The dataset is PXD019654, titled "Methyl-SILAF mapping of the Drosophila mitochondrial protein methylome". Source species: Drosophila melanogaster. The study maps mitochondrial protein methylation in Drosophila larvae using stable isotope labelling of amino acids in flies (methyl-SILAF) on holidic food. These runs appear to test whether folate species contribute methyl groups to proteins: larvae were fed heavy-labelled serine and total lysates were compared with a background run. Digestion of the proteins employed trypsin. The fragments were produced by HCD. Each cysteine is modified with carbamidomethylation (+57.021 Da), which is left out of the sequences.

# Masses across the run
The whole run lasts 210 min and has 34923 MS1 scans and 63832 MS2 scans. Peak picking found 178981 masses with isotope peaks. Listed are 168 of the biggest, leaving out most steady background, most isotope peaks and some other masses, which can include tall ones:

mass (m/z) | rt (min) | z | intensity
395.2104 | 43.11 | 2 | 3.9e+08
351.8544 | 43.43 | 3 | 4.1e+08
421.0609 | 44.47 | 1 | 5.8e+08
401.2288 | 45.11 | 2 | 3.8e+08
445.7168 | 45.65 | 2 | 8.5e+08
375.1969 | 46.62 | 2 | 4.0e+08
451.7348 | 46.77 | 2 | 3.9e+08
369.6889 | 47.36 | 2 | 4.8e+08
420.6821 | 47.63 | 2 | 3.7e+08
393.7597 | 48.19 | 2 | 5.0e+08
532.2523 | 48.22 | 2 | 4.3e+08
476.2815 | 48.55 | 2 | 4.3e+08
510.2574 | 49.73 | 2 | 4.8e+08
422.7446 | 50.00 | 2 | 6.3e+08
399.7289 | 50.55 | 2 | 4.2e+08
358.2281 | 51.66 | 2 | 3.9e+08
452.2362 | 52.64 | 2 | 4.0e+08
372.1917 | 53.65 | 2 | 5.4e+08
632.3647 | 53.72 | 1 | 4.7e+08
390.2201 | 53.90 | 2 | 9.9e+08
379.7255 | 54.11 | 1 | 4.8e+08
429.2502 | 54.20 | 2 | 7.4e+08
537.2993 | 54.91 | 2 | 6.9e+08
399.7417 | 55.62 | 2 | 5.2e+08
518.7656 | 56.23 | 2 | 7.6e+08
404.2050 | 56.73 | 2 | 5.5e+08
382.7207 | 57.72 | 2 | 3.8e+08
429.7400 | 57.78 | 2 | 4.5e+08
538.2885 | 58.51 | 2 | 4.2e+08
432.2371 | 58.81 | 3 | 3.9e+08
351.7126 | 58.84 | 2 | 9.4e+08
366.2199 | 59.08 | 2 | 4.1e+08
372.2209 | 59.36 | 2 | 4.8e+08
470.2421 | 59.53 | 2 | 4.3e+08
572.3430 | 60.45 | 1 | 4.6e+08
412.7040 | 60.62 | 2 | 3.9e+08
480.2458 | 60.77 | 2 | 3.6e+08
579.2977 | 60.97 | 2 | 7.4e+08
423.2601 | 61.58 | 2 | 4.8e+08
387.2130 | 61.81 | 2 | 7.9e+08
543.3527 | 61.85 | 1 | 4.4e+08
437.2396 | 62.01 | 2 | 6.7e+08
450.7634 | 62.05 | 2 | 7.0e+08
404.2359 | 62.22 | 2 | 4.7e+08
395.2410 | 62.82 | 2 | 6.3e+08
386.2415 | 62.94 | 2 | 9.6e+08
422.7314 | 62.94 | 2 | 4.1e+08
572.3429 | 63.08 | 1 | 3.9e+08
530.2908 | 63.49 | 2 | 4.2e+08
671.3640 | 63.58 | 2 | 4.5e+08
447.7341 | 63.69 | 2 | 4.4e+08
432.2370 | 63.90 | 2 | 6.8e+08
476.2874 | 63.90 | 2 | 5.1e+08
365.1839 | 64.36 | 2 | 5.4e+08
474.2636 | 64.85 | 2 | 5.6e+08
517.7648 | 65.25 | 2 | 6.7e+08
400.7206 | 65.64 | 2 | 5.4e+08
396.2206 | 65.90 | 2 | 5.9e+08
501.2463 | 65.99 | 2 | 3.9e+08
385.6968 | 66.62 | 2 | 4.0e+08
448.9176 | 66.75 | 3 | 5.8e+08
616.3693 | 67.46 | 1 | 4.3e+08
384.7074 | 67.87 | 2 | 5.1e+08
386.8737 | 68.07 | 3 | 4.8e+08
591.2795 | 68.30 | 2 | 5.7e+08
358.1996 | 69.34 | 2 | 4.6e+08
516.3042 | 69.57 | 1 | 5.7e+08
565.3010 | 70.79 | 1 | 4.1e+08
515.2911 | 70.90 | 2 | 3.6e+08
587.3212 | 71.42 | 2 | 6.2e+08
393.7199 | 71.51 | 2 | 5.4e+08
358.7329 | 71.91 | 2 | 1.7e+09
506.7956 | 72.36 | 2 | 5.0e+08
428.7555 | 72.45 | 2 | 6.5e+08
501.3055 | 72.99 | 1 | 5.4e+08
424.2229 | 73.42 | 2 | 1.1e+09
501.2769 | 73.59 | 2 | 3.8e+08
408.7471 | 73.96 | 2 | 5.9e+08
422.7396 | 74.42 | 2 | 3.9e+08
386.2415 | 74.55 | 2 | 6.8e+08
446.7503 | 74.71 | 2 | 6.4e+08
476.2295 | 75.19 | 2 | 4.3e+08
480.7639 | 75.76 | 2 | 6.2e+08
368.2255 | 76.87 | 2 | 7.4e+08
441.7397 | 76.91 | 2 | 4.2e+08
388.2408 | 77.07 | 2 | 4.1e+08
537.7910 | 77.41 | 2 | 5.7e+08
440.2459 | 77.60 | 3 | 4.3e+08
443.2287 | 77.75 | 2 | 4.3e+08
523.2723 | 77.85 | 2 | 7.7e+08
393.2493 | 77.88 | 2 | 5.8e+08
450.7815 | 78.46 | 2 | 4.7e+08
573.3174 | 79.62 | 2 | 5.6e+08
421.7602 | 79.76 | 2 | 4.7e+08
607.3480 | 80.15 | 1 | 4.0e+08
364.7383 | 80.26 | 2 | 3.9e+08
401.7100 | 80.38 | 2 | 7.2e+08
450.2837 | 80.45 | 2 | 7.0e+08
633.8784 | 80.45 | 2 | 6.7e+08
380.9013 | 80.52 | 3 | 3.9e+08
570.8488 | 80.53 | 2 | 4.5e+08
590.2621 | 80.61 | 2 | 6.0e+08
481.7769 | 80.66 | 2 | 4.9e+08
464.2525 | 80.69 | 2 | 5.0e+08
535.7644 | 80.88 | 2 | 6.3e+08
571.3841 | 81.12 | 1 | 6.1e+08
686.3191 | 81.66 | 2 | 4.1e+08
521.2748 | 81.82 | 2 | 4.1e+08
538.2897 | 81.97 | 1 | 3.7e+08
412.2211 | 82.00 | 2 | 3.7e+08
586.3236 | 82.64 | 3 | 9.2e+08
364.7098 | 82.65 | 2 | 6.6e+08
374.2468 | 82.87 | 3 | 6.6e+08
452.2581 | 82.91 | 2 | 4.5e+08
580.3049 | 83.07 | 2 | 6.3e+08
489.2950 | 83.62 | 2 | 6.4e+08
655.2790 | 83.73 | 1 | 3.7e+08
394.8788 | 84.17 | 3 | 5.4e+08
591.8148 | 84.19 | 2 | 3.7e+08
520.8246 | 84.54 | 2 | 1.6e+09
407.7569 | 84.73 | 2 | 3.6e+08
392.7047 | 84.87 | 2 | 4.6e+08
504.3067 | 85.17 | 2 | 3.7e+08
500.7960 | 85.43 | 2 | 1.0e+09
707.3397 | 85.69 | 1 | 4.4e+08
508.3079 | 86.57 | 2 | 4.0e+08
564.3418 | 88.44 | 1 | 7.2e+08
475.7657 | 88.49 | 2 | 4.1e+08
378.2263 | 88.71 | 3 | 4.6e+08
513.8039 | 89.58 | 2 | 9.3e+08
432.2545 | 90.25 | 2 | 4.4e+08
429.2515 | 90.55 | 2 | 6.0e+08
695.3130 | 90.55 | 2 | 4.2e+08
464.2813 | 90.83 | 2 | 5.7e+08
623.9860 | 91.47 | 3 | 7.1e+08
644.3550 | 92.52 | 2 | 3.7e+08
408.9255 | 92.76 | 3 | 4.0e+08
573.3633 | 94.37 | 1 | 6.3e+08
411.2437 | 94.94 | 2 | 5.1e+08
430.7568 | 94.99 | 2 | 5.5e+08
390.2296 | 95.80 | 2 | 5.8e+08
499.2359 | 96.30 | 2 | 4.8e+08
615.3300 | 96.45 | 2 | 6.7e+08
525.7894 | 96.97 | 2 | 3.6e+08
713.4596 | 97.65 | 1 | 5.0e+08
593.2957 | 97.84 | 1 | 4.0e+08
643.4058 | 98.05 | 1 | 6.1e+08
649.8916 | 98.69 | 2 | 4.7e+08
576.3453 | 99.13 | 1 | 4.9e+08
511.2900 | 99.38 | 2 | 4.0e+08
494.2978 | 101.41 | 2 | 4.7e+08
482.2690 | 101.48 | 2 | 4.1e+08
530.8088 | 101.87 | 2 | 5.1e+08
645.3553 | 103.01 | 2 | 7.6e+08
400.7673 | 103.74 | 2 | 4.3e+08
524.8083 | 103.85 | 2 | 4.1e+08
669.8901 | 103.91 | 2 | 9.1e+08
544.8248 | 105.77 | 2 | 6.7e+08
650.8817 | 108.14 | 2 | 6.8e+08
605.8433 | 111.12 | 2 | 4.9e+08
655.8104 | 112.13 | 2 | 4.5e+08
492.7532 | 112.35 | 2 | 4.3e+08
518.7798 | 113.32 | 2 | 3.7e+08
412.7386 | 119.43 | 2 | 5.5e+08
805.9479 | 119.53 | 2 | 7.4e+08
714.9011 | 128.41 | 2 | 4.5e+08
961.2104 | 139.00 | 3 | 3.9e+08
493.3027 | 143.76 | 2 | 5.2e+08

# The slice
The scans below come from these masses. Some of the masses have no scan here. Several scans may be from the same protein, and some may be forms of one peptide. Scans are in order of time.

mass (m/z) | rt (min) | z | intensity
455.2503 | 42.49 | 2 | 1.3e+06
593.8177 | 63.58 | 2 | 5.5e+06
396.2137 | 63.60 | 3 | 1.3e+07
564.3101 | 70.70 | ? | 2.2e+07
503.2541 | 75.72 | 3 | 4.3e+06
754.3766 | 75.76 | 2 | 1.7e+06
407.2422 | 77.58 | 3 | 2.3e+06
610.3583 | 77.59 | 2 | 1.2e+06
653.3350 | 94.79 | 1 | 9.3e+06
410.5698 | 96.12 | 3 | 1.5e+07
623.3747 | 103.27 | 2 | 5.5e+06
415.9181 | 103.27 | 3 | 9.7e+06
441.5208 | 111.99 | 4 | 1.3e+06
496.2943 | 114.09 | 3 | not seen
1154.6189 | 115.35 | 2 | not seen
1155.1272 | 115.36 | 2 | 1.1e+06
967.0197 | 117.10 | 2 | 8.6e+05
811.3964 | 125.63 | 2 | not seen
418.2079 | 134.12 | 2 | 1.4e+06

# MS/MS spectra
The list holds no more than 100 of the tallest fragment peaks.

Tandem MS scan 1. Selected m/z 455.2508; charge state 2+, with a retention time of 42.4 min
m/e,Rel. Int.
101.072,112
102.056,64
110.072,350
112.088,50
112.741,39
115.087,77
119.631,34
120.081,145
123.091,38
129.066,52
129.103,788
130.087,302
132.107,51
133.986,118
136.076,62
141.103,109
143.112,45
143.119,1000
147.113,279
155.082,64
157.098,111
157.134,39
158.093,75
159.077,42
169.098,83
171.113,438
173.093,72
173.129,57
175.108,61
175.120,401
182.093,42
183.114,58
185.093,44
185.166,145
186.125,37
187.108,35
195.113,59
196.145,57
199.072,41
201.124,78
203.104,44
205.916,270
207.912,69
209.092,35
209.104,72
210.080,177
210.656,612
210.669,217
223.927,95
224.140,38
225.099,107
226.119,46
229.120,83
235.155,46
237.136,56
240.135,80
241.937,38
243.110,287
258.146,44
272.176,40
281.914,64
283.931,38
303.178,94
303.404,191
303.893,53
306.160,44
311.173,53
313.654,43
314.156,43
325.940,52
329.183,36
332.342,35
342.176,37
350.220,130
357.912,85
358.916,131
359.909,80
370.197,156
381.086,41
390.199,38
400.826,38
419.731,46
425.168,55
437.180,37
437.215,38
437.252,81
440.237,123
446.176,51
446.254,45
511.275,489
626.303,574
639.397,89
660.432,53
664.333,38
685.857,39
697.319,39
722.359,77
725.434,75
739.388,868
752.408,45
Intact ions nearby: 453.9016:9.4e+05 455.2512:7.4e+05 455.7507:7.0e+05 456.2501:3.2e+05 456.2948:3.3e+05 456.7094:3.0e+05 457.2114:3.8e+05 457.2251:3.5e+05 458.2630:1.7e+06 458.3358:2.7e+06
Annotation:
175.120: y(1)+ +R
303.178: y(2)+ +Q
440.237: y(3)+ +H
511.275: y(4)+ +A
626.303: y(5)+ +D
313.654: y(5)++
739.388: y(6)+ +L
370.197: y(6)++
419.731: y(7)++ +V
171.113: b(2)+ +AV
158.093: y(1)-NH3+
722.359: y(6)-NH3+
143.119: a(2)+
437.215: LDAH internal
101.072: imm. Q
110.072: imm. H
112.088: imm. R-NH3
Candidate sequences: {"AVLDAHQR": 0.99}
Source protein: alpha-glucosidase (Mal-A5, Q5U124)

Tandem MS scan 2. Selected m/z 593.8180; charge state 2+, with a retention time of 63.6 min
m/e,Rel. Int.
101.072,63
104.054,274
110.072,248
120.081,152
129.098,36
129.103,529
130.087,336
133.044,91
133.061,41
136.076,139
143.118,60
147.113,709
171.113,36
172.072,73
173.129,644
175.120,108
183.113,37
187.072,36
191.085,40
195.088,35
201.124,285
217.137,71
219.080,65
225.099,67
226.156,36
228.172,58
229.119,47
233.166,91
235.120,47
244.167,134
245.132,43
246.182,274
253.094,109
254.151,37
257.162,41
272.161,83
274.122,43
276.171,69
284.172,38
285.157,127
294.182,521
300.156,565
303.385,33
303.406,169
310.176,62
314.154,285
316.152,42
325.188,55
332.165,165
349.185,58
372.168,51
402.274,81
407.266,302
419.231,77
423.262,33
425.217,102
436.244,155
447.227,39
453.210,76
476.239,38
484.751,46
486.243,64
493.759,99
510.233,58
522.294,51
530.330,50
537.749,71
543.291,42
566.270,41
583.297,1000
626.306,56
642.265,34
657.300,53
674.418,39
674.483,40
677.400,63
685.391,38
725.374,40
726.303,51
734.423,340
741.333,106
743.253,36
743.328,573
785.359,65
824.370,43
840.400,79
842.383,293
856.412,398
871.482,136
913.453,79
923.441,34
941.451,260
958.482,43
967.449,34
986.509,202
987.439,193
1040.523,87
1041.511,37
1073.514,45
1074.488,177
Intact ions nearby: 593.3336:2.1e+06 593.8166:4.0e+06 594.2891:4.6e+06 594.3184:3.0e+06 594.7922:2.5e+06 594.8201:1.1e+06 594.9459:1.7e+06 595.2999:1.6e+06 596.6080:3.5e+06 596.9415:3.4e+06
Annotation:
147.113: y(1)+ +K
246.182: y(2)+ +V
402.274: y(4)+ +GV
530.330: y(5)+ +Q
677.400: y(6)+ +F
734.423: y(7)+ +G
871.482: y(8)+ +H
436.244: y(8)++
986.509: y(9)+ +D
493.759: y(9)++
543.291: y(10)++ +V
201.124: b(2)+ +TV
316.152: b(3)+ +D
453.210: b(4)+ +H
510.233: b(5)+ +G
657.300: b(6)+ +F
785.359: b(7)+ +Q
842.383: b(8)+ +G
941.451: b(9)+ +V
1040.523: b(10)+ +V
129.103: y(1)-H2O+
130.087: y(1)-NH3+
228.172: y(2)-H2O+
484.751: y(9)-H2O++
183.113: b(2)-H2O+
824.370: b(8)-H2O+
923.441: b(9)-H2O+
173.129: a(2)+
425.217: a(4)+
913.453: a(9)+
285.157: QGV internal
101.072: imm. Q
110.072: imm. H
120.081: imm. F
Candidate sequences: {"TVDHGFQGVVK": 0.99}
Source protein: Large ribosomal subunit protein uL3m (mRpL3, Q9VXQ0)
Likely co-fragmented peptide: LSMLCPHSSR, 2+, precursor 594.29. Ions: y(1)+ 175.120, b(3)+ 332.165, y(3)+ 349.185, y(4)+ 486.243, y(5)+ 583.297, y(6)+ 743.328, y(7)+ 856.412, y(9)+ 1074.488

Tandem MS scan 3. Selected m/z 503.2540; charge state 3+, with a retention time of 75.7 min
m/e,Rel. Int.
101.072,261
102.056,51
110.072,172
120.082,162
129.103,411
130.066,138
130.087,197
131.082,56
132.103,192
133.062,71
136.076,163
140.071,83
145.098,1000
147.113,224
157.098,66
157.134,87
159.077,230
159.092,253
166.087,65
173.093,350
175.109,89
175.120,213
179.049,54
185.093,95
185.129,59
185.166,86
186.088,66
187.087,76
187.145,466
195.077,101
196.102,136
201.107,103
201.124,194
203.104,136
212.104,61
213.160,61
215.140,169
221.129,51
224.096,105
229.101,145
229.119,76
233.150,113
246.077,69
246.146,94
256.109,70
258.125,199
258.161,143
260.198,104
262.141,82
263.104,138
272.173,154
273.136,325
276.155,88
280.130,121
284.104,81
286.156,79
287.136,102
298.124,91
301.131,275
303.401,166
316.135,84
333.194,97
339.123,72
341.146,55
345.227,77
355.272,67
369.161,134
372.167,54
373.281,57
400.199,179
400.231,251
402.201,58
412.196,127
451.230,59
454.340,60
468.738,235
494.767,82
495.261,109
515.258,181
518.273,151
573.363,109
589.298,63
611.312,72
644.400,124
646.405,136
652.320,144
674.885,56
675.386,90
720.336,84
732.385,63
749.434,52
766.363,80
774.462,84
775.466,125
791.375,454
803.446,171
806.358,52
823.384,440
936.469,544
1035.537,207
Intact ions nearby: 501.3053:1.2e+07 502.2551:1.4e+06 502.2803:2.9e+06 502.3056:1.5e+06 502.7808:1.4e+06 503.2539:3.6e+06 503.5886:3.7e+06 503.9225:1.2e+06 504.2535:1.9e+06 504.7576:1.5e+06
Annotation:
175.120: y(1)+ +R
272.173: y(2)+ +P
400.231: y(3)+ +Q
515.258: y(4)+ +D
652.320: y(5)+ +H
766.363: y(6)+ +N
823.384: y(7)+ +G
412.196: y(7)++
936.469: y(8)+ +L
468.738: y(8)++
1035.537: y(9)+ +V
518.273: y(9)++
611.312: y(10)++ +W
173.093: b(2)+ +TA
287.136: b(3)+ +N
806.358: y(7)-NH3+
145.098: a(2)+
341.146: DQP internal
372.167: ANW internal
400.199: NWV internal
101.072: imm. Q
110.072: imm. H
159.092: imm. W
Candidate sequences: {"TANWVLGNHDQPR": 0.99}
Source protein: alpha-glucosidase (Mal-A5, Q5U124)

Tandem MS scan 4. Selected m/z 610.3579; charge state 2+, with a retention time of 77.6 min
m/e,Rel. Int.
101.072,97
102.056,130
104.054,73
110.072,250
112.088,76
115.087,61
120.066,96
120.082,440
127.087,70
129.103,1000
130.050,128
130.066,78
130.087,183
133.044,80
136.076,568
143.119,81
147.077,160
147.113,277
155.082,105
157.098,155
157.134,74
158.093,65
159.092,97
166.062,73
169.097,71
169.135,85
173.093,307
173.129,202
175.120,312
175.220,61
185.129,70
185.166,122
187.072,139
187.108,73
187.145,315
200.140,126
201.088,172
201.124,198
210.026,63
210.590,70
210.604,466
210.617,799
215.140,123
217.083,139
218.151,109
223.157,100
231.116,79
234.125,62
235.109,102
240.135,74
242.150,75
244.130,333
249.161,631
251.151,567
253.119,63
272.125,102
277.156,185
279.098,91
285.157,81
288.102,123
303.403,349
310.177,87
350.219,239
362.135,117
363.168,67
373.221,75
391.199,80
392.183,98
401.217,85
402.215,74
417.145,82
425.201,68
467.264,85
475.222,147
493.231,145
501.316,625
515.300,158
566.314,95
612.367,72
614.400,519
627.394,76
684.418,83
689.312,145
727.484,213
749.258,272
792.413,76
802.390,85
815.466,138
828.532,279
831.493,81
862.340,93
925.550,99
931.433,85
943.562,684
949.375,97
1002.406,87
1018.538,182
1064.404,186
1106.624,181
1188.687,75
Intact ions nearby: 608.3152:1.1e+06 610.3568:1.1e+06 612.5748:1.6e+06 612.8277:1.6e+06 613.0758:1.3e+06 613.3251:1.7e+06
Annotation:
147.113: y(1)+ +K
501.316: y(4)+ +PTR
614.400: y(5)+ +L
727.484: y(6)+ +I
828.532: y(7)+ +T
943.562: y(8)+ +D
1106.624: y(9)+ +Y
277.156: b(2)+ +IY
392.183: b(3)+ +D
493.231: b(4)+ +T
129.103: y(1)-H2O+
130.087: y(1)-NH3+
925.550: y(8)-H2O+
475.222: b(4)-H2O+
249.161: a(2)+
112.088: imm. R-NH3
136.076: imm. Y
Candidate sequences: {"IYDTILPTRK": 0.99}
Source protein: Large ribosomal subunit protein uL3m (mRpL3, Q9VXQ0)

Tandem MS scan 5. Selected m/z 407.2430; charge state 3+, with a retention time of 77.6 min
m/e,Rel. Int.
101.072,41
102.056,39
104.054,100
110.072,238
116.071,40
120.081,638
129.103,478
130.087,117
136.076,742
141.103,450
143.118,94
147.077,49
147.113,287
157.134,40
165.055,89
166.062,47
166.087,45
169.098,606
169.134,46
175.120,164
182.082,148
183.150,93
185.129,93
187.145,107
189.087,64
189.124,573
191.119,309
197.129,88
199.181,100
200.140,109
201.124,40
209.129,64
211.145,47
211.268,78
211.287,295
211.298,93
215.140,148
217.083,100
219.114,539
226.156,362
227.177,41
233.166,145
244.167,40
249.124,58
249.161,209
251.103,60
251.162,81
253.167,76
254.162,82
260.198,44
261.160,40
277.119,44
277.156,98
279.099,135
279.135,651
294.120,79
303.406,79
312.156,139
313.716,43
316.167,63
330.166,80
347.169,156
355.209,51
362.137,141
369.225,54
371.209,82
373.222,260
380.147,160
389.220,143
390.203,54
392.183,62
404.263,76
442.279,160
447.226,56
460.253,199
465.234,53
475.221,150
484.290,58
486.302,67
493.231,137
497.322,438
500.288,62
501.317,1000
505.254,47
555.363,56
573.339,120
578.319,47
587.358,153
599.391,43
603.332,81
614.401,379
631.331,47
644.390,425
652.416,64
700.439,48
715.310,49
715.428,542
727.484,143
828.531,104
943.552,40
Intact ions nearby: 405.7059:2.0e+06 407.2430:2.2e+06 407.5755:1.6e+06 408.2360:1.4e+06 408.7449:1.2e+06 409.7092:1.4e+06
The same neutral mass as scan 4, in a different charge state and at about the same time. The peaks in common include that scan's b(3)+, b(4)+, y(1)+, y(4)+, y(5)+, y(6)+, y(7)+ and y(8)+.
Annotation:
147.113: y(1)+ +K
404.263: y(3)+ +TR
501.317: y(4)+ +P
251.162: y(4)++
614.401: y(5)+ +L
727.484: y(6)+ +I
828.531: y(7)+ +T
943.552: y(8)+ +D
277.156: b(2)+ +IY
392.183: b(3)+ +D
493.231: b(4)+ +T
129.103: y(1)-H2O+
130.087: y(1)-NH3+
484.290: y(4)-NH3+
475.221: b(4)-H2O+
249.161: a(2)+
465.234: a(4)+
312.156: DTI-H2O internal
330.166: DTI internal
355.209: PTR internal
362.137: YDT-H2O internal
380.147: YDT internal
136.076: imm. Y
Candidate sequences: {"IYDTILPTRK": 0.99}
Source protein: Large ribosomal subunit protein uL3m (mRpL3, Q9VXQ0)

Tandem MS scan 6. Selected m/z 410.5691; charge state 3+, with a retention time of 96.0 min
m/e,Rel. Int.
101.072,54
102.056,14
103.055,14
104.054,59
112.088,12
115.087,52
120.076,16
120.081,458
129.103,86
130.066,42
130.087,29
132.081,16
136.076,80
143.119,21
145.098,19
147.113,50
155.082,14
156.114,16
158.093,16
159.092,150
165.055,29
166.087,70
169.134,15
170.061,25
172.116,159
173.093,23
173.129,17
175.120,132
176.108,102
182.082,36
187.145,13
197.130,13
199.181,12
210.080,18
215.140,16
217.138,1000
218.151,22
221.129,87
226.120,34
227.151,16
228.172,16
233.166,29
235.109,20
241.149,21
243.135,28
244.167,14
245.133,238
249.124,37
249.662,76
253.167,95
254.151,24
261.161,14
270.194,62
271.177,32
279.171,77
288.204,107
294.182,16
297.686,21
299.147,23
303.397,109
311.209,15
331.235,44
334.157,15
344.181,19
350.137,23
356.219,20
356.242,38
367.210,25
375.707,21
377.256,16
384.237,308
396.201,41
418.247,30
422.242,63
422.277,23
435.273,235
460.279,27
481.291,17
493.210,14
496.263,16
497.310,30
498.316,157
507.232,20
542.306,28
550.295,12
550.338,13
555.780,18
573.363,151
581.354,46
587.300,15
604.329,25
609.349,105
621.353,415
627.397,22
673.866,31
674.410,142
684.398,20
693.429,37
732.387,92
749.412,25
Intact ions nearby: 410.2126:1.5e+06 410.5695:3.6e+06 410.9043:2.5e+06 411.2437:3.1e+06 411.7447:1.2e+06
Annotation:
175.120: y(1)+ +R
288.204: y(2)+ +L
435.273: y(3)+ +F
621.353: y(4)+ +W
749.412: y(5)+ +Q
270.194: b(2)+ +LR
384.237: b(3)+ +N
481.291: b(4)+ +P
241.149: b(4)++
609.349: b(5)+ +Q
158.093: y(1)-NH3+
271.177: y(2)-NH3+
418.247: y(3)-NH3+
604.329: y(4)-NH3+
732.387: y(5)-NH3+
550.295: y(8)-NH3++
253.167: b(2)-NH3+
367.210: b(3)-NH3+
356.242: a(3)+
581.354: a(5)+
496.263: RNPQ internal
101.072: imm. Q
112.088: imm. R-NH3
120.081: imm. F
159.092: imm. W
Candidate sequences: {"LRNPQWFLR": 0.99}
Source protein: Large ribosomal subunit protein uL3m (mRpL3, Q9VXQ0)

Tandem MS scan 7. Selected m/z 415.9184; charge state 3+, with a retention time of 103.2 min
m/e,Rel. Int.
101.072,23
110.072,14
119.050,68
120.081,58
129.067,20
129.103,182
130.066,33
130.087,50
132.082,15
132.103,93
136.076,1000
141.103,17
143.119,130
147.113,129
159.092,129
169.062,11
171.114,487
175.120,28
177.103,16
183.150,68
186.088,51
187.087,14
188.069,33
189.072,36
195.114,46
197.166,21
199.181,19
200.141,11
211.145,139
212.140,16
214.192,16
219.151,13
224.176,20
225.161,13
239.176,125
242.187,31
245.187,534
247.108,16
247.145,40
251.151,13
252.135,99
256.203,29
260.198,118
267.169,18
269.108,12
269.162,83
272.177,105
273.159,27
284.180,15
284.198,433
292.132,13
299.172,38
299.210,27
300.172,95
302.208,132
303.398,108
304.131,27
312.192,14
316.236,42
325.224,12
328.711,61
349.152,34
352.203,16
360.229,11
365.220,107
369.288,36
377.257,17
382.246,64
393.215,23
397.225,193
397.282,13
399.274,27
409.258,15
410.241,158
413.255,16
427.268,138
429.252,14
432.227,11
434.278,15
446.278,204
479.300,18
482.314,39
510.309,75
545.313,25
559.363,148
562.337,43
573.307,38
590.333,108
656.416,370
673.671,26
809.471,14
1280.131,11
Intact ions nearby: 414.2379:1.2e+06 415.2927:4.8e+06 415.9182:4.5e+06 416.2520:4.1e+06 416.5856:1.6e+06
Annotation:
147.113: y(1)+ +K
260.198: y(2)+ +L
446.278: y(3)+ +W
559.363: y(4)+ +L
656.416: y(5)+ +P
328.711: y(5)++
410.241: y(6)++ +Y
242.187: b(2)+ +KI
299.210: b(3)+ +G
427.268: b(4)+ +Q
590.333: b(5)+ +Y
129.103: y(1)-H2O+
130.087: y(1)-NH3+
429.252: y(3)-NH3+
224.176: b(2)-H2O+
225.161: b(2)-NH3+
141.103: b(3)-H2O++
409.258: b(4)-H2O+
573.307: b(5)-NH3+
214.192: a(2)+
399.274: a(4)+
562.337: a(5)+
299.172: IGQ internal
349.152: GQY internal
397.225: PLW internal
413.255: LWL internal
510.309: PLWL internal
101.072: imm. Q
136.076: imm. Y
159.092: imm. W
Candidate sequences: {"KIGQYPLWLK": 0.99}
Source protein: Large ribosomal subunit protein uL3m (mRpL3, Q9VXQ0)

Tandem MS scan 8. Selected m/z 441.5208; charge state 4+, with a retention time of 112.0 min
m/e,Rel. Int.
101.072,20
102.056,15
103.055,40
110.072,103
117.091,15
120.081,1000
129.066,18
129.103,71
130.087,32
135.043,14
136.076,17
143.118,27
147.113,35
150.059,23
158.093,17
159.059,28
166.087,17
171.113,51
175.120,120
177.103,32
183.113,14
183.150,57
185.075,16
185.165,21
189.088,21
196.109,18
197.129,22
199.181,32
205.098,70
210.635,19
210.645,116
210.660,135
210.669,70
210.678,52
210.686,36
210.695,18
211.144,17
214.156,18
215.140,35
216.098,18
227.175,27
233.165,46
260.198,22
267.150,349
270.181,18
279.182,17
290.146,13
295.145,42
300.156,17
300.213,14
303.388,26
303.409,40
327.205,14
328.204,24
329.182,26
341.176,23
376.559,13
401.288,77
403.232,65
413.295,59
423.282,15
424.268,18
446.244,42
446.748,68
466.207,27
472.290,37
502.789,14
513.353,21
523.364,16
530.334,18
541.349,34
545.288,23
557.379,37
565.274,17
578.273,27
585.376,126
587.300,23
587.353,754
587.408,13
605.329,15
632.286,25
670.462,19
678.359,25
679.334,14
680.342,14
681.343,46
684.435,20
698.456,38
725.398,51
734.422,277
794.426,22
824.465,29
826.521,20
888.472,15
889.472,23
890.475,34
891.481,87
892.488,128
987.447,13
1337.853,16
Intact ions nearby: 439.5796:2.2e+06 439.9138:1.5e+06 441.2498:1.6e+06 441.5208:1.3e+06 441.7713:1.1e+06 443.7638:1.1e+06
Annotation:
147.113: y(1)+ +K
260.198: y(2)+ +I
725.398: y(6)+
824.465: y(7)+ +V
472.290: b(4)+
585.376: b(5)+ +L
698.456: b(6)+ +L
826.521: b(7)+ +Q
129.103: y(1)-H2O+
130.087: y(1)-NH3+
557.379: a(5)+
670.462: a(6)+
101.072: imm. Q
110.072: imm. H
Candidate sequences: {"IRTTLLQIVDNHVIK": 0.90}
Source protein: Large ribosomal subunit protein uL3m (mRpL3, Q9VXQ0)

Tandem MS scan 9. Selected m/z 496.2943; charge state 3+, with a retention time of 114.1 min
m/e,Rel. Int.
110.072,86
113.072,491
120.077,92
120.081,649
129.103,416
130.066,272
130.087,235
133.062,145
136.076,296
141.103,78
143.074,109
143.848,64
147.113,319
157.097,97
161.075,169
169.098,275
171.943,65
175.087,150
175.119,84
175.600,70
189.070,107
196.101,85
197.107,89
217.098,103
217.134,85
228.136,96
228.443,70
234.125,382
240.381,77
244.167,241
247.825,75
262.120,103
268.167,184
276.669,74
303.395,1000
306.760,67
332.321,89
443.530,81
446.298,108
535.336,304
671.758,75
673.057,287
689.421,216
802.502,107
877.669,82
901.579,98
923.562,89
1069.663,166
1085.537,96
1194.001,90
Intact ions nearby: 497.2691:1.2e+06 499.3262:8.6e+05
Annotation:
147.113: y(1)+ +K
446.298: y(4)+ +SLV
689.421: y(6)+ +KD
802.502: y(7)+ +I
901.579: y(8)+ +V
1069.663: y(10)+ +PA
535.336: y(10)++
262.120: b(2)+ +NF
129.103: y(1)-H2O+
130.087: y(1)-NH3+
234.125: a(2)+
268.167: VPA internal
120.081: imm. F
Candidate sequences: {"NFGVPAVIKDSLVK": 0.99}
Source protein: Large ribosomal subunit protein uL3m (mRpL3, Q9VXQ0)

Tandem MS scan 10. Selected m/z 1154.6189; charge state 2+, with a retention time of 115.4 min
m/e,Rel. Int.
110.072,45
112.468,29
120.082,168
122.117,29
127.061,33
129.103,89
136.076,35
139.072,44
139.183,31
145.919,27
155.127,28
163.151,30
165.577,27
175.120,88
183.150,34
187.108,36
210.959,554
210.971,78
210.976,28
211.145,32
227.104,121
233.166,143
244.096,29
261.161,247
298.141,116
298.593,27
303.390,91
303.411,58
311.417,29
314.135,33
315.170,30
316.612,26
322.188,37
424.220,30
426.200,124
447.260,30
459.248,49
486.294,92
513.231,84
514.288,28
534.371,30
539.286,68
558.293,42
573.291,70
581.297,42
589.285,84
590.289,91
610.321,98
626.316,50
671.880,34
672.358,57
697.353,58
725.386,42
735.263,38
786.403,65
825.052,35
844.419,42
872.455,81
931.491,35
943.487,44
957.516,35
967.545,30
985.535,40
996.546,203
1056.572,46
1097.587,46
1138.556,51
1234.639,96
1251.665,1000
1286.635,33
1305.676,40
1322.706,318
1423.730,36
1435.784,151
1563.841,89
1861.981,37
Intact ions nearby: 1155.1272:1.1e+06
Annotation:
175.120: y(1)+ +R
322.188: y(2)+ +F
459.248: y(3)+ +H
573.291: y(4)+ +N
672.358: y(5)+ +V
786.403: y(6)+ +N
996.546: y(8)+ +PL
1097.587: y(9)+ +T
1251.665: y(11)+ +PG
1322.706: y(12)+ +A
1435.784: y(13)+ +L
1563.841: y(14)+ +Q
261.161: b(2)+ +FI
447.260: b(4)+ +VS
872.455: b(8)+
985.535: b(9)+ +L
1056.572: b(10)+ +A
1234.639: y(11)-NH3+
1305.676: y(12)-NH3+
233.166: a(2)+
183.150: PL-CO internal
187.108: VS internal
211.145: PL internal
227.104: PE internal
298.141: PEA internal
314.135: SPE internal
426.200: PEAQ internal
539.286: PEAQL internal
610.321: PEAQLA internal
110.072: imm. H
120.082: imm. F
Candidate sequences: {"FIVSPEAQLAPGTPLNVNHFR at M+1": 0.99}
Source protein: Large ribosomal subunit protein uL3m (mRpL3, Q9VXQ0)

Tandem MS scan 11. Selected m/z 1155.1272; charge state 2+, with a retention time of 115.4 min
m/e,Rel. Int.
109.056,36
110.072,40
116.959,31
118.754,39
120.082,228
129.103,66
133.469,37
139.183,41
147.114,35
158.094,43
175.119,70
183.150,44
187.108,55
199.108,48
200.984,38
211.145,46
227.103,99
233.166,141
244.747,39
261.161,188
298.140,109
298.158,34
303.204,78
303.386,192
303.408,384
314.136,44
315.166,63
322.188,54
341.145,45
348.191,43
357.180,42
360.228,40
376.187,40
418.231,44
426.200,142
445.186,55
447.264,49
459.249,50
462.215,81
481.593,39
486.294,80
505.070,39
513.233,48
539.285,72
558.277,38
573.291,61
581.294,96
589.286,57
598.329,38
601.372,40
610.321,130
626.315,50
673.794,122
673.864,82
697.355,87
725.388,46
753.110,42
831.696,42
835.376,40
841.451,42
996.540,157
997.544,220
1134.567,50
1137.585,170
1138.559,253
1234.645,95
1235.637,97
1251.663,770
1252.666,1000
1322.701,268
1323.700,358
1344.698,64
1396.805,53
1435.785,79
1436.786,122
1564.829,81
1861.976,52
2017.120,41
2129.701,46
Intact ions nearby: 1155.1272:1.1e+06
Annotation:
175.119: y(1)+ +R
322.188: y(2)+ +F
459.249: y(3)+ +H
573.291: y(4)+ +N
996.540: y(8)+
1251.663: y(11)+ +PGT
1322.701: y(12)+ +A
1435.785: y(13)+ +L
261.161: b(2)+ +FI
360.228: b(3)+ +V
447.264: b(4)+ +S
158.094: y(1)-NH3+
1137.585: y(10)-NH3+
1234.645: y(11)-NH3+
233.166: a(2)+
298.140: PEA internal
314.136: SPE internal
426.200: PEAQ internal
539.285: PEAQL internal
610.321: PEAQLA internal
110.072: imm. H
120.082: imm. F
997.544: y(8)+ isotope
1252.666: y(11)+ isotope
1323.700: y(12)+ isotope
1436.786: y(13)+ isotope
Candidate sequences: {"FIVSPEAQLAPGTPLNVNHFR at M+2": 0.70, "FIVSPEAQ(deam)LAPGTPLNVNHFR at M+1": 0.25}
Either deamidation, or the instrument picked a heavier isotope.
Source protein: Large ribosomal subunit protein uL3m (mRpL3, Q9VXQ0)

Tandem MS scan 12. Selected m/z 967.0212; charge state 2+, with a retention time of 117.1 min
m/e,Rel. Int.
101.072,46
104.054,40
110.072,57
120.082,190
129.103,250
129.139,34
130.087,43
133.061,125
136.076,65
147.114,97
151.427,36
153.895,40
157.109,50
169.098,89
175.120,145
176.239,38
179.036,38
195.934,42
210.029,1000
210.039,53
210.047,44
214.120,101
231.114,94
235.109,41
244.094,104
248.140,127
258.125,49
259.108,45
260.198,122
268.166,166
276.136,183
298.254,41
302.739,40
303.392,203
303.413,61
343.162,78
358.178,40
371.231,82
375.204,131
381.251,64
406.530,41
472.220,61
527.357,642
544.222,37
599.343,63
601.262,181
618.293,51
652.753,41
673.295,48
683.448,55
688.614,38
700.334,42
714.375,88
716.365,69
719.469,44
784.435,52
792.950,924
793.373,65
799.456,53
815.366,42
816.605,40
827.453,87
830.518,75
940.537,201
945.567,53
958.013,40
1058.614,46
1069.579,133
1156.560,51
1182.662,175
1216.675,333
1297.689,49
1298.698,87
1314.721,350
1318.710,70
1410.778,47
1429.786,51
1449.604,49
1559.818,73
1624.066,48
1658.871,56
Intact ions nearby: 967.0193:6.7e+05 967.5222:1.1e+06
Annotation:
147.114: y(1)+ +K
260.198: y(2)+ +I
527.357: y(5)+ +PAV
683.448: y(7)+ +GV
830.518: y(8)+ +F
1058.614: y(10)+ +NN
1216.675: y(12)+ +GT
276.136: b(2)+ +QF
375.204: b(3)+ +V
618.293: b(5)+ +NE
129.103: y(1)-H2O+
130.087: y(1)-NH3+
258.125: b(2)-H2O+
259.108: b(2)-NH3+
358.178: b(3)-NH3+
472.220: b(4)-NH3+
601.262: b(5)-NH3+
700.334: b(6)-NH3+
101.072: a(1)+
248.140: a(2)+
958.013: precursor-H2O++
268.166: VPA internal
343.162: VNE internal
381.251: PAVI internal
120.082: imm. F
Candidate sequences: {"QFVNEVGTNNFGVPAVIK": 0.99}
Source protein: Large ribosomal subunit protein uL3m (mRpL3, Q9VXQ0)

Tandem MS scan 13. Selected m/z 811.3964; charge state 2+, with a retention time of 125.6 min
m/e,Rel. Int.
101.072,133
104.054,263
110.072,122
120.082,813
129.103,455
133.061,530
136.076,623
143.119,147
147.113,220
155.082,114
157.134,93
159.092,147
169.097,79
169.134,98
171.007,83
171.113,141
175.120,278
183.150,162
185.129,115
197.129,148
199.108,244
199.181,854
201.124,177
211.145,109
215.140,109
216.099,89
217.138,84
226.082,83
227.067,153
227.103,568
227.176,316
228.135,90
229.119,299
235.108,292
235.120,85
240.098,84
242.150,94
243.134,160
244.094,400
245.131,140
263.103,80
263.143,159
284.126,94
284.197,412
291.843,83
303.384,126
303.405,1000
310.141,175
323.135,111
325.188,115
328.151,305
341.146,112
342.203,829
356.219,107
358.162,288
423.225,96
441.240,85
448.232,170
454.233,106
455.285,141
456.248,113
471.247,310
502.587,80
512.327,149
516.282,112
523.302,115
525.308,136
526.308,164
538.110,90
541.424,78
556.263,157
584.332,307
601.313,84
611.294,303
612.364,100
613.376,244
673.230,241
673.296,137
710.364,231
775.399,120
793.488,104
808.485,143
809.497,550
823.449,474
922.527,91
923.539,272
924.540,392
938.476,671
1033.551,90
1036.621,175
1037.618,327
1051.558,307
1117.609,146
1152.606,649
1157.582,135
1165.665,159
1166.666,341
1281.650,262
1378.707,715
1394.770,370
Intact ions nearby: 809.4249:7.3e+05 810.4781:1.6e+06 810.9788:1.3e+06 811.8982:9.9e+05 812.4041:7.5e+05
Annotation:
175.120: y(1)+ +R
448.232: y(3)+ +SW
611.294: y(4)+ +Y
710.364: y(5)+ +V
823.449: y(6)+ +L
938.476: y(7)+ +D
1051.558: y(8)+ +I
1152.606: y(9)+ +T
1281.650: y(10)+ +E
1378.707: y(11)+ +P
244.094: b(2)+ +DQ
341.146: b(3)+ +P
1033.551: y(8)-H2O+
226.082: b(2)-H2O+
227.067: b(2)-NH3+
323.135: b(3)-H2O+
216.099: a(2)+
310.141: PET-H2O internal
328.151: PET internal
342.203: IDL internal
556.263: PETID internal
101.072: imm. Q
136.076: imm. Y
159.092: imm. W
Candidate sequences: {"DQPETIDLVYSWR": 0.99}
Source protein: alpha-glucosidase (Mal-A5, Q5U124)

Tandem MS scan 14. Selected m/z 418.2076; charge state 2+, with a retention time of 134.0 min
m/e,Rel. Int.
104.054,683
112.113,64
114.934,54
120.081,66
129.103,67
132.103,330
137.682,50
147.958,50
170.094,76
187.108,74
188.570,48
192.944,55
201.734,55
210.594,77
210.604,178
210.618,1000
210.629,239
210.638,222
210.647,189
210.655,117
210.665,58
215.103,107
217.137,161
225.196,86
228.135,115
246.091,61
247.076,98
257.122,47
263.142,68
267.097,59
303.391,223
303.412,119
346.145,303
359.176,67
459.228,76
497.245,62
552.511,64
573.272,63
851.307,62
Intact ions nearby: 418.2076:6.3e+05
Annotation:
132.103: y(1)+ +L
263.142: y(2)+ +M
215.103: b(2)+ +VD
346.145: b(3)+ +M
459.228: b(4)+ +L
573.272: b(5)+ +N
359.176: y(3)-H2O+
187.108: a(2)+
104.054: imm. M
Candidate sequences: {"VDMLNML": 0.95}
Source protein: alpha-glucosidase (Mal-A5, Q5U124)

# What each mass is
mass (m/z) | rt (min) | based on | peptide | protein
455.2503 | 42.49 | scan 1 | AVLDAHQR | Mal-A5
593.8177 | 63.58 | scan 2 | TVDHGFQGVVK | mRpL3
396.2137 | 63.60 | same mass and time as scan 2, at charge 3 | TVDHGFQGVVK | mRpL3
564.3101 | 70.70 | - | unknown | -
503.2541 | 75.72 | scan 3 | TANWVLGNHDQPR | Mal-A5
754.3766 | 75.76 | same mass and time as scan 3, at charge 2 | TANWVLGNHDQPR | Mal-A5
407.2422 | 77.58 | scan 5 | IYDTILPTRK | mRpL3
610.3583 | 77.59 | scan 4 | IYDTILPTRK | mRpL3
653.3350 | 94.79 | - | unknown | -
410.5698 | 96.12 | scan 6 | LRNPQWFLR | mRpL3
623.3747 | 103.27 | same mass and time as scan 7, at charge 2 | KIGQYPLWLK | mRpL3
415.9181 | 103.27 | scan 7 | KIGQYPLWLK | mRpL3
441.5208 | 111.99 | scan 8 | IRTTLLQIVDNHVIK | mRpL3
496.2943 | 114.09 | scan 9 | NFGVPAVIKDSLVK | mRpL3
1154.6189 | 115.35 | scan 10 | FIVSPEAQLAPGTPLNVNHFR at M+1 | mRpL3
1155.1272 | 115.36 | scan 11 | FIVSPEAQLAPGTPLNVNHFR at M+2 (uncertain) | mRpL3
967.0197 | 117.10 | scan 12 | QFVNEVGTNNFGVPAVIK | mRpL3
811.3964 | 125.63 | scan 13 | DQPETIDLVYSWR | Mal-A5
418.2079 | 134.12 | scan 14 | VDMLNML | Mal-A5

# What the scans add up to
- Scans 1, 3, 13 and 14: 4 peptides of alpha-glucosidase (Mal-A5, Q5U124). These scans cover residues 282-302, 371-383 and 393-399 of its 630 residues.
- Scans 2, 4, 5, 6, 7, 8, 9, 10, 11 and 12: 8 peptides of Large ribosomal subunit protein uL3m (mRpL3, Q9VXQ0). These scans cover residues 36-44, 60-82, 106-115, 120-134, 192-212, 223-233 and 314-323 of its 362 residues.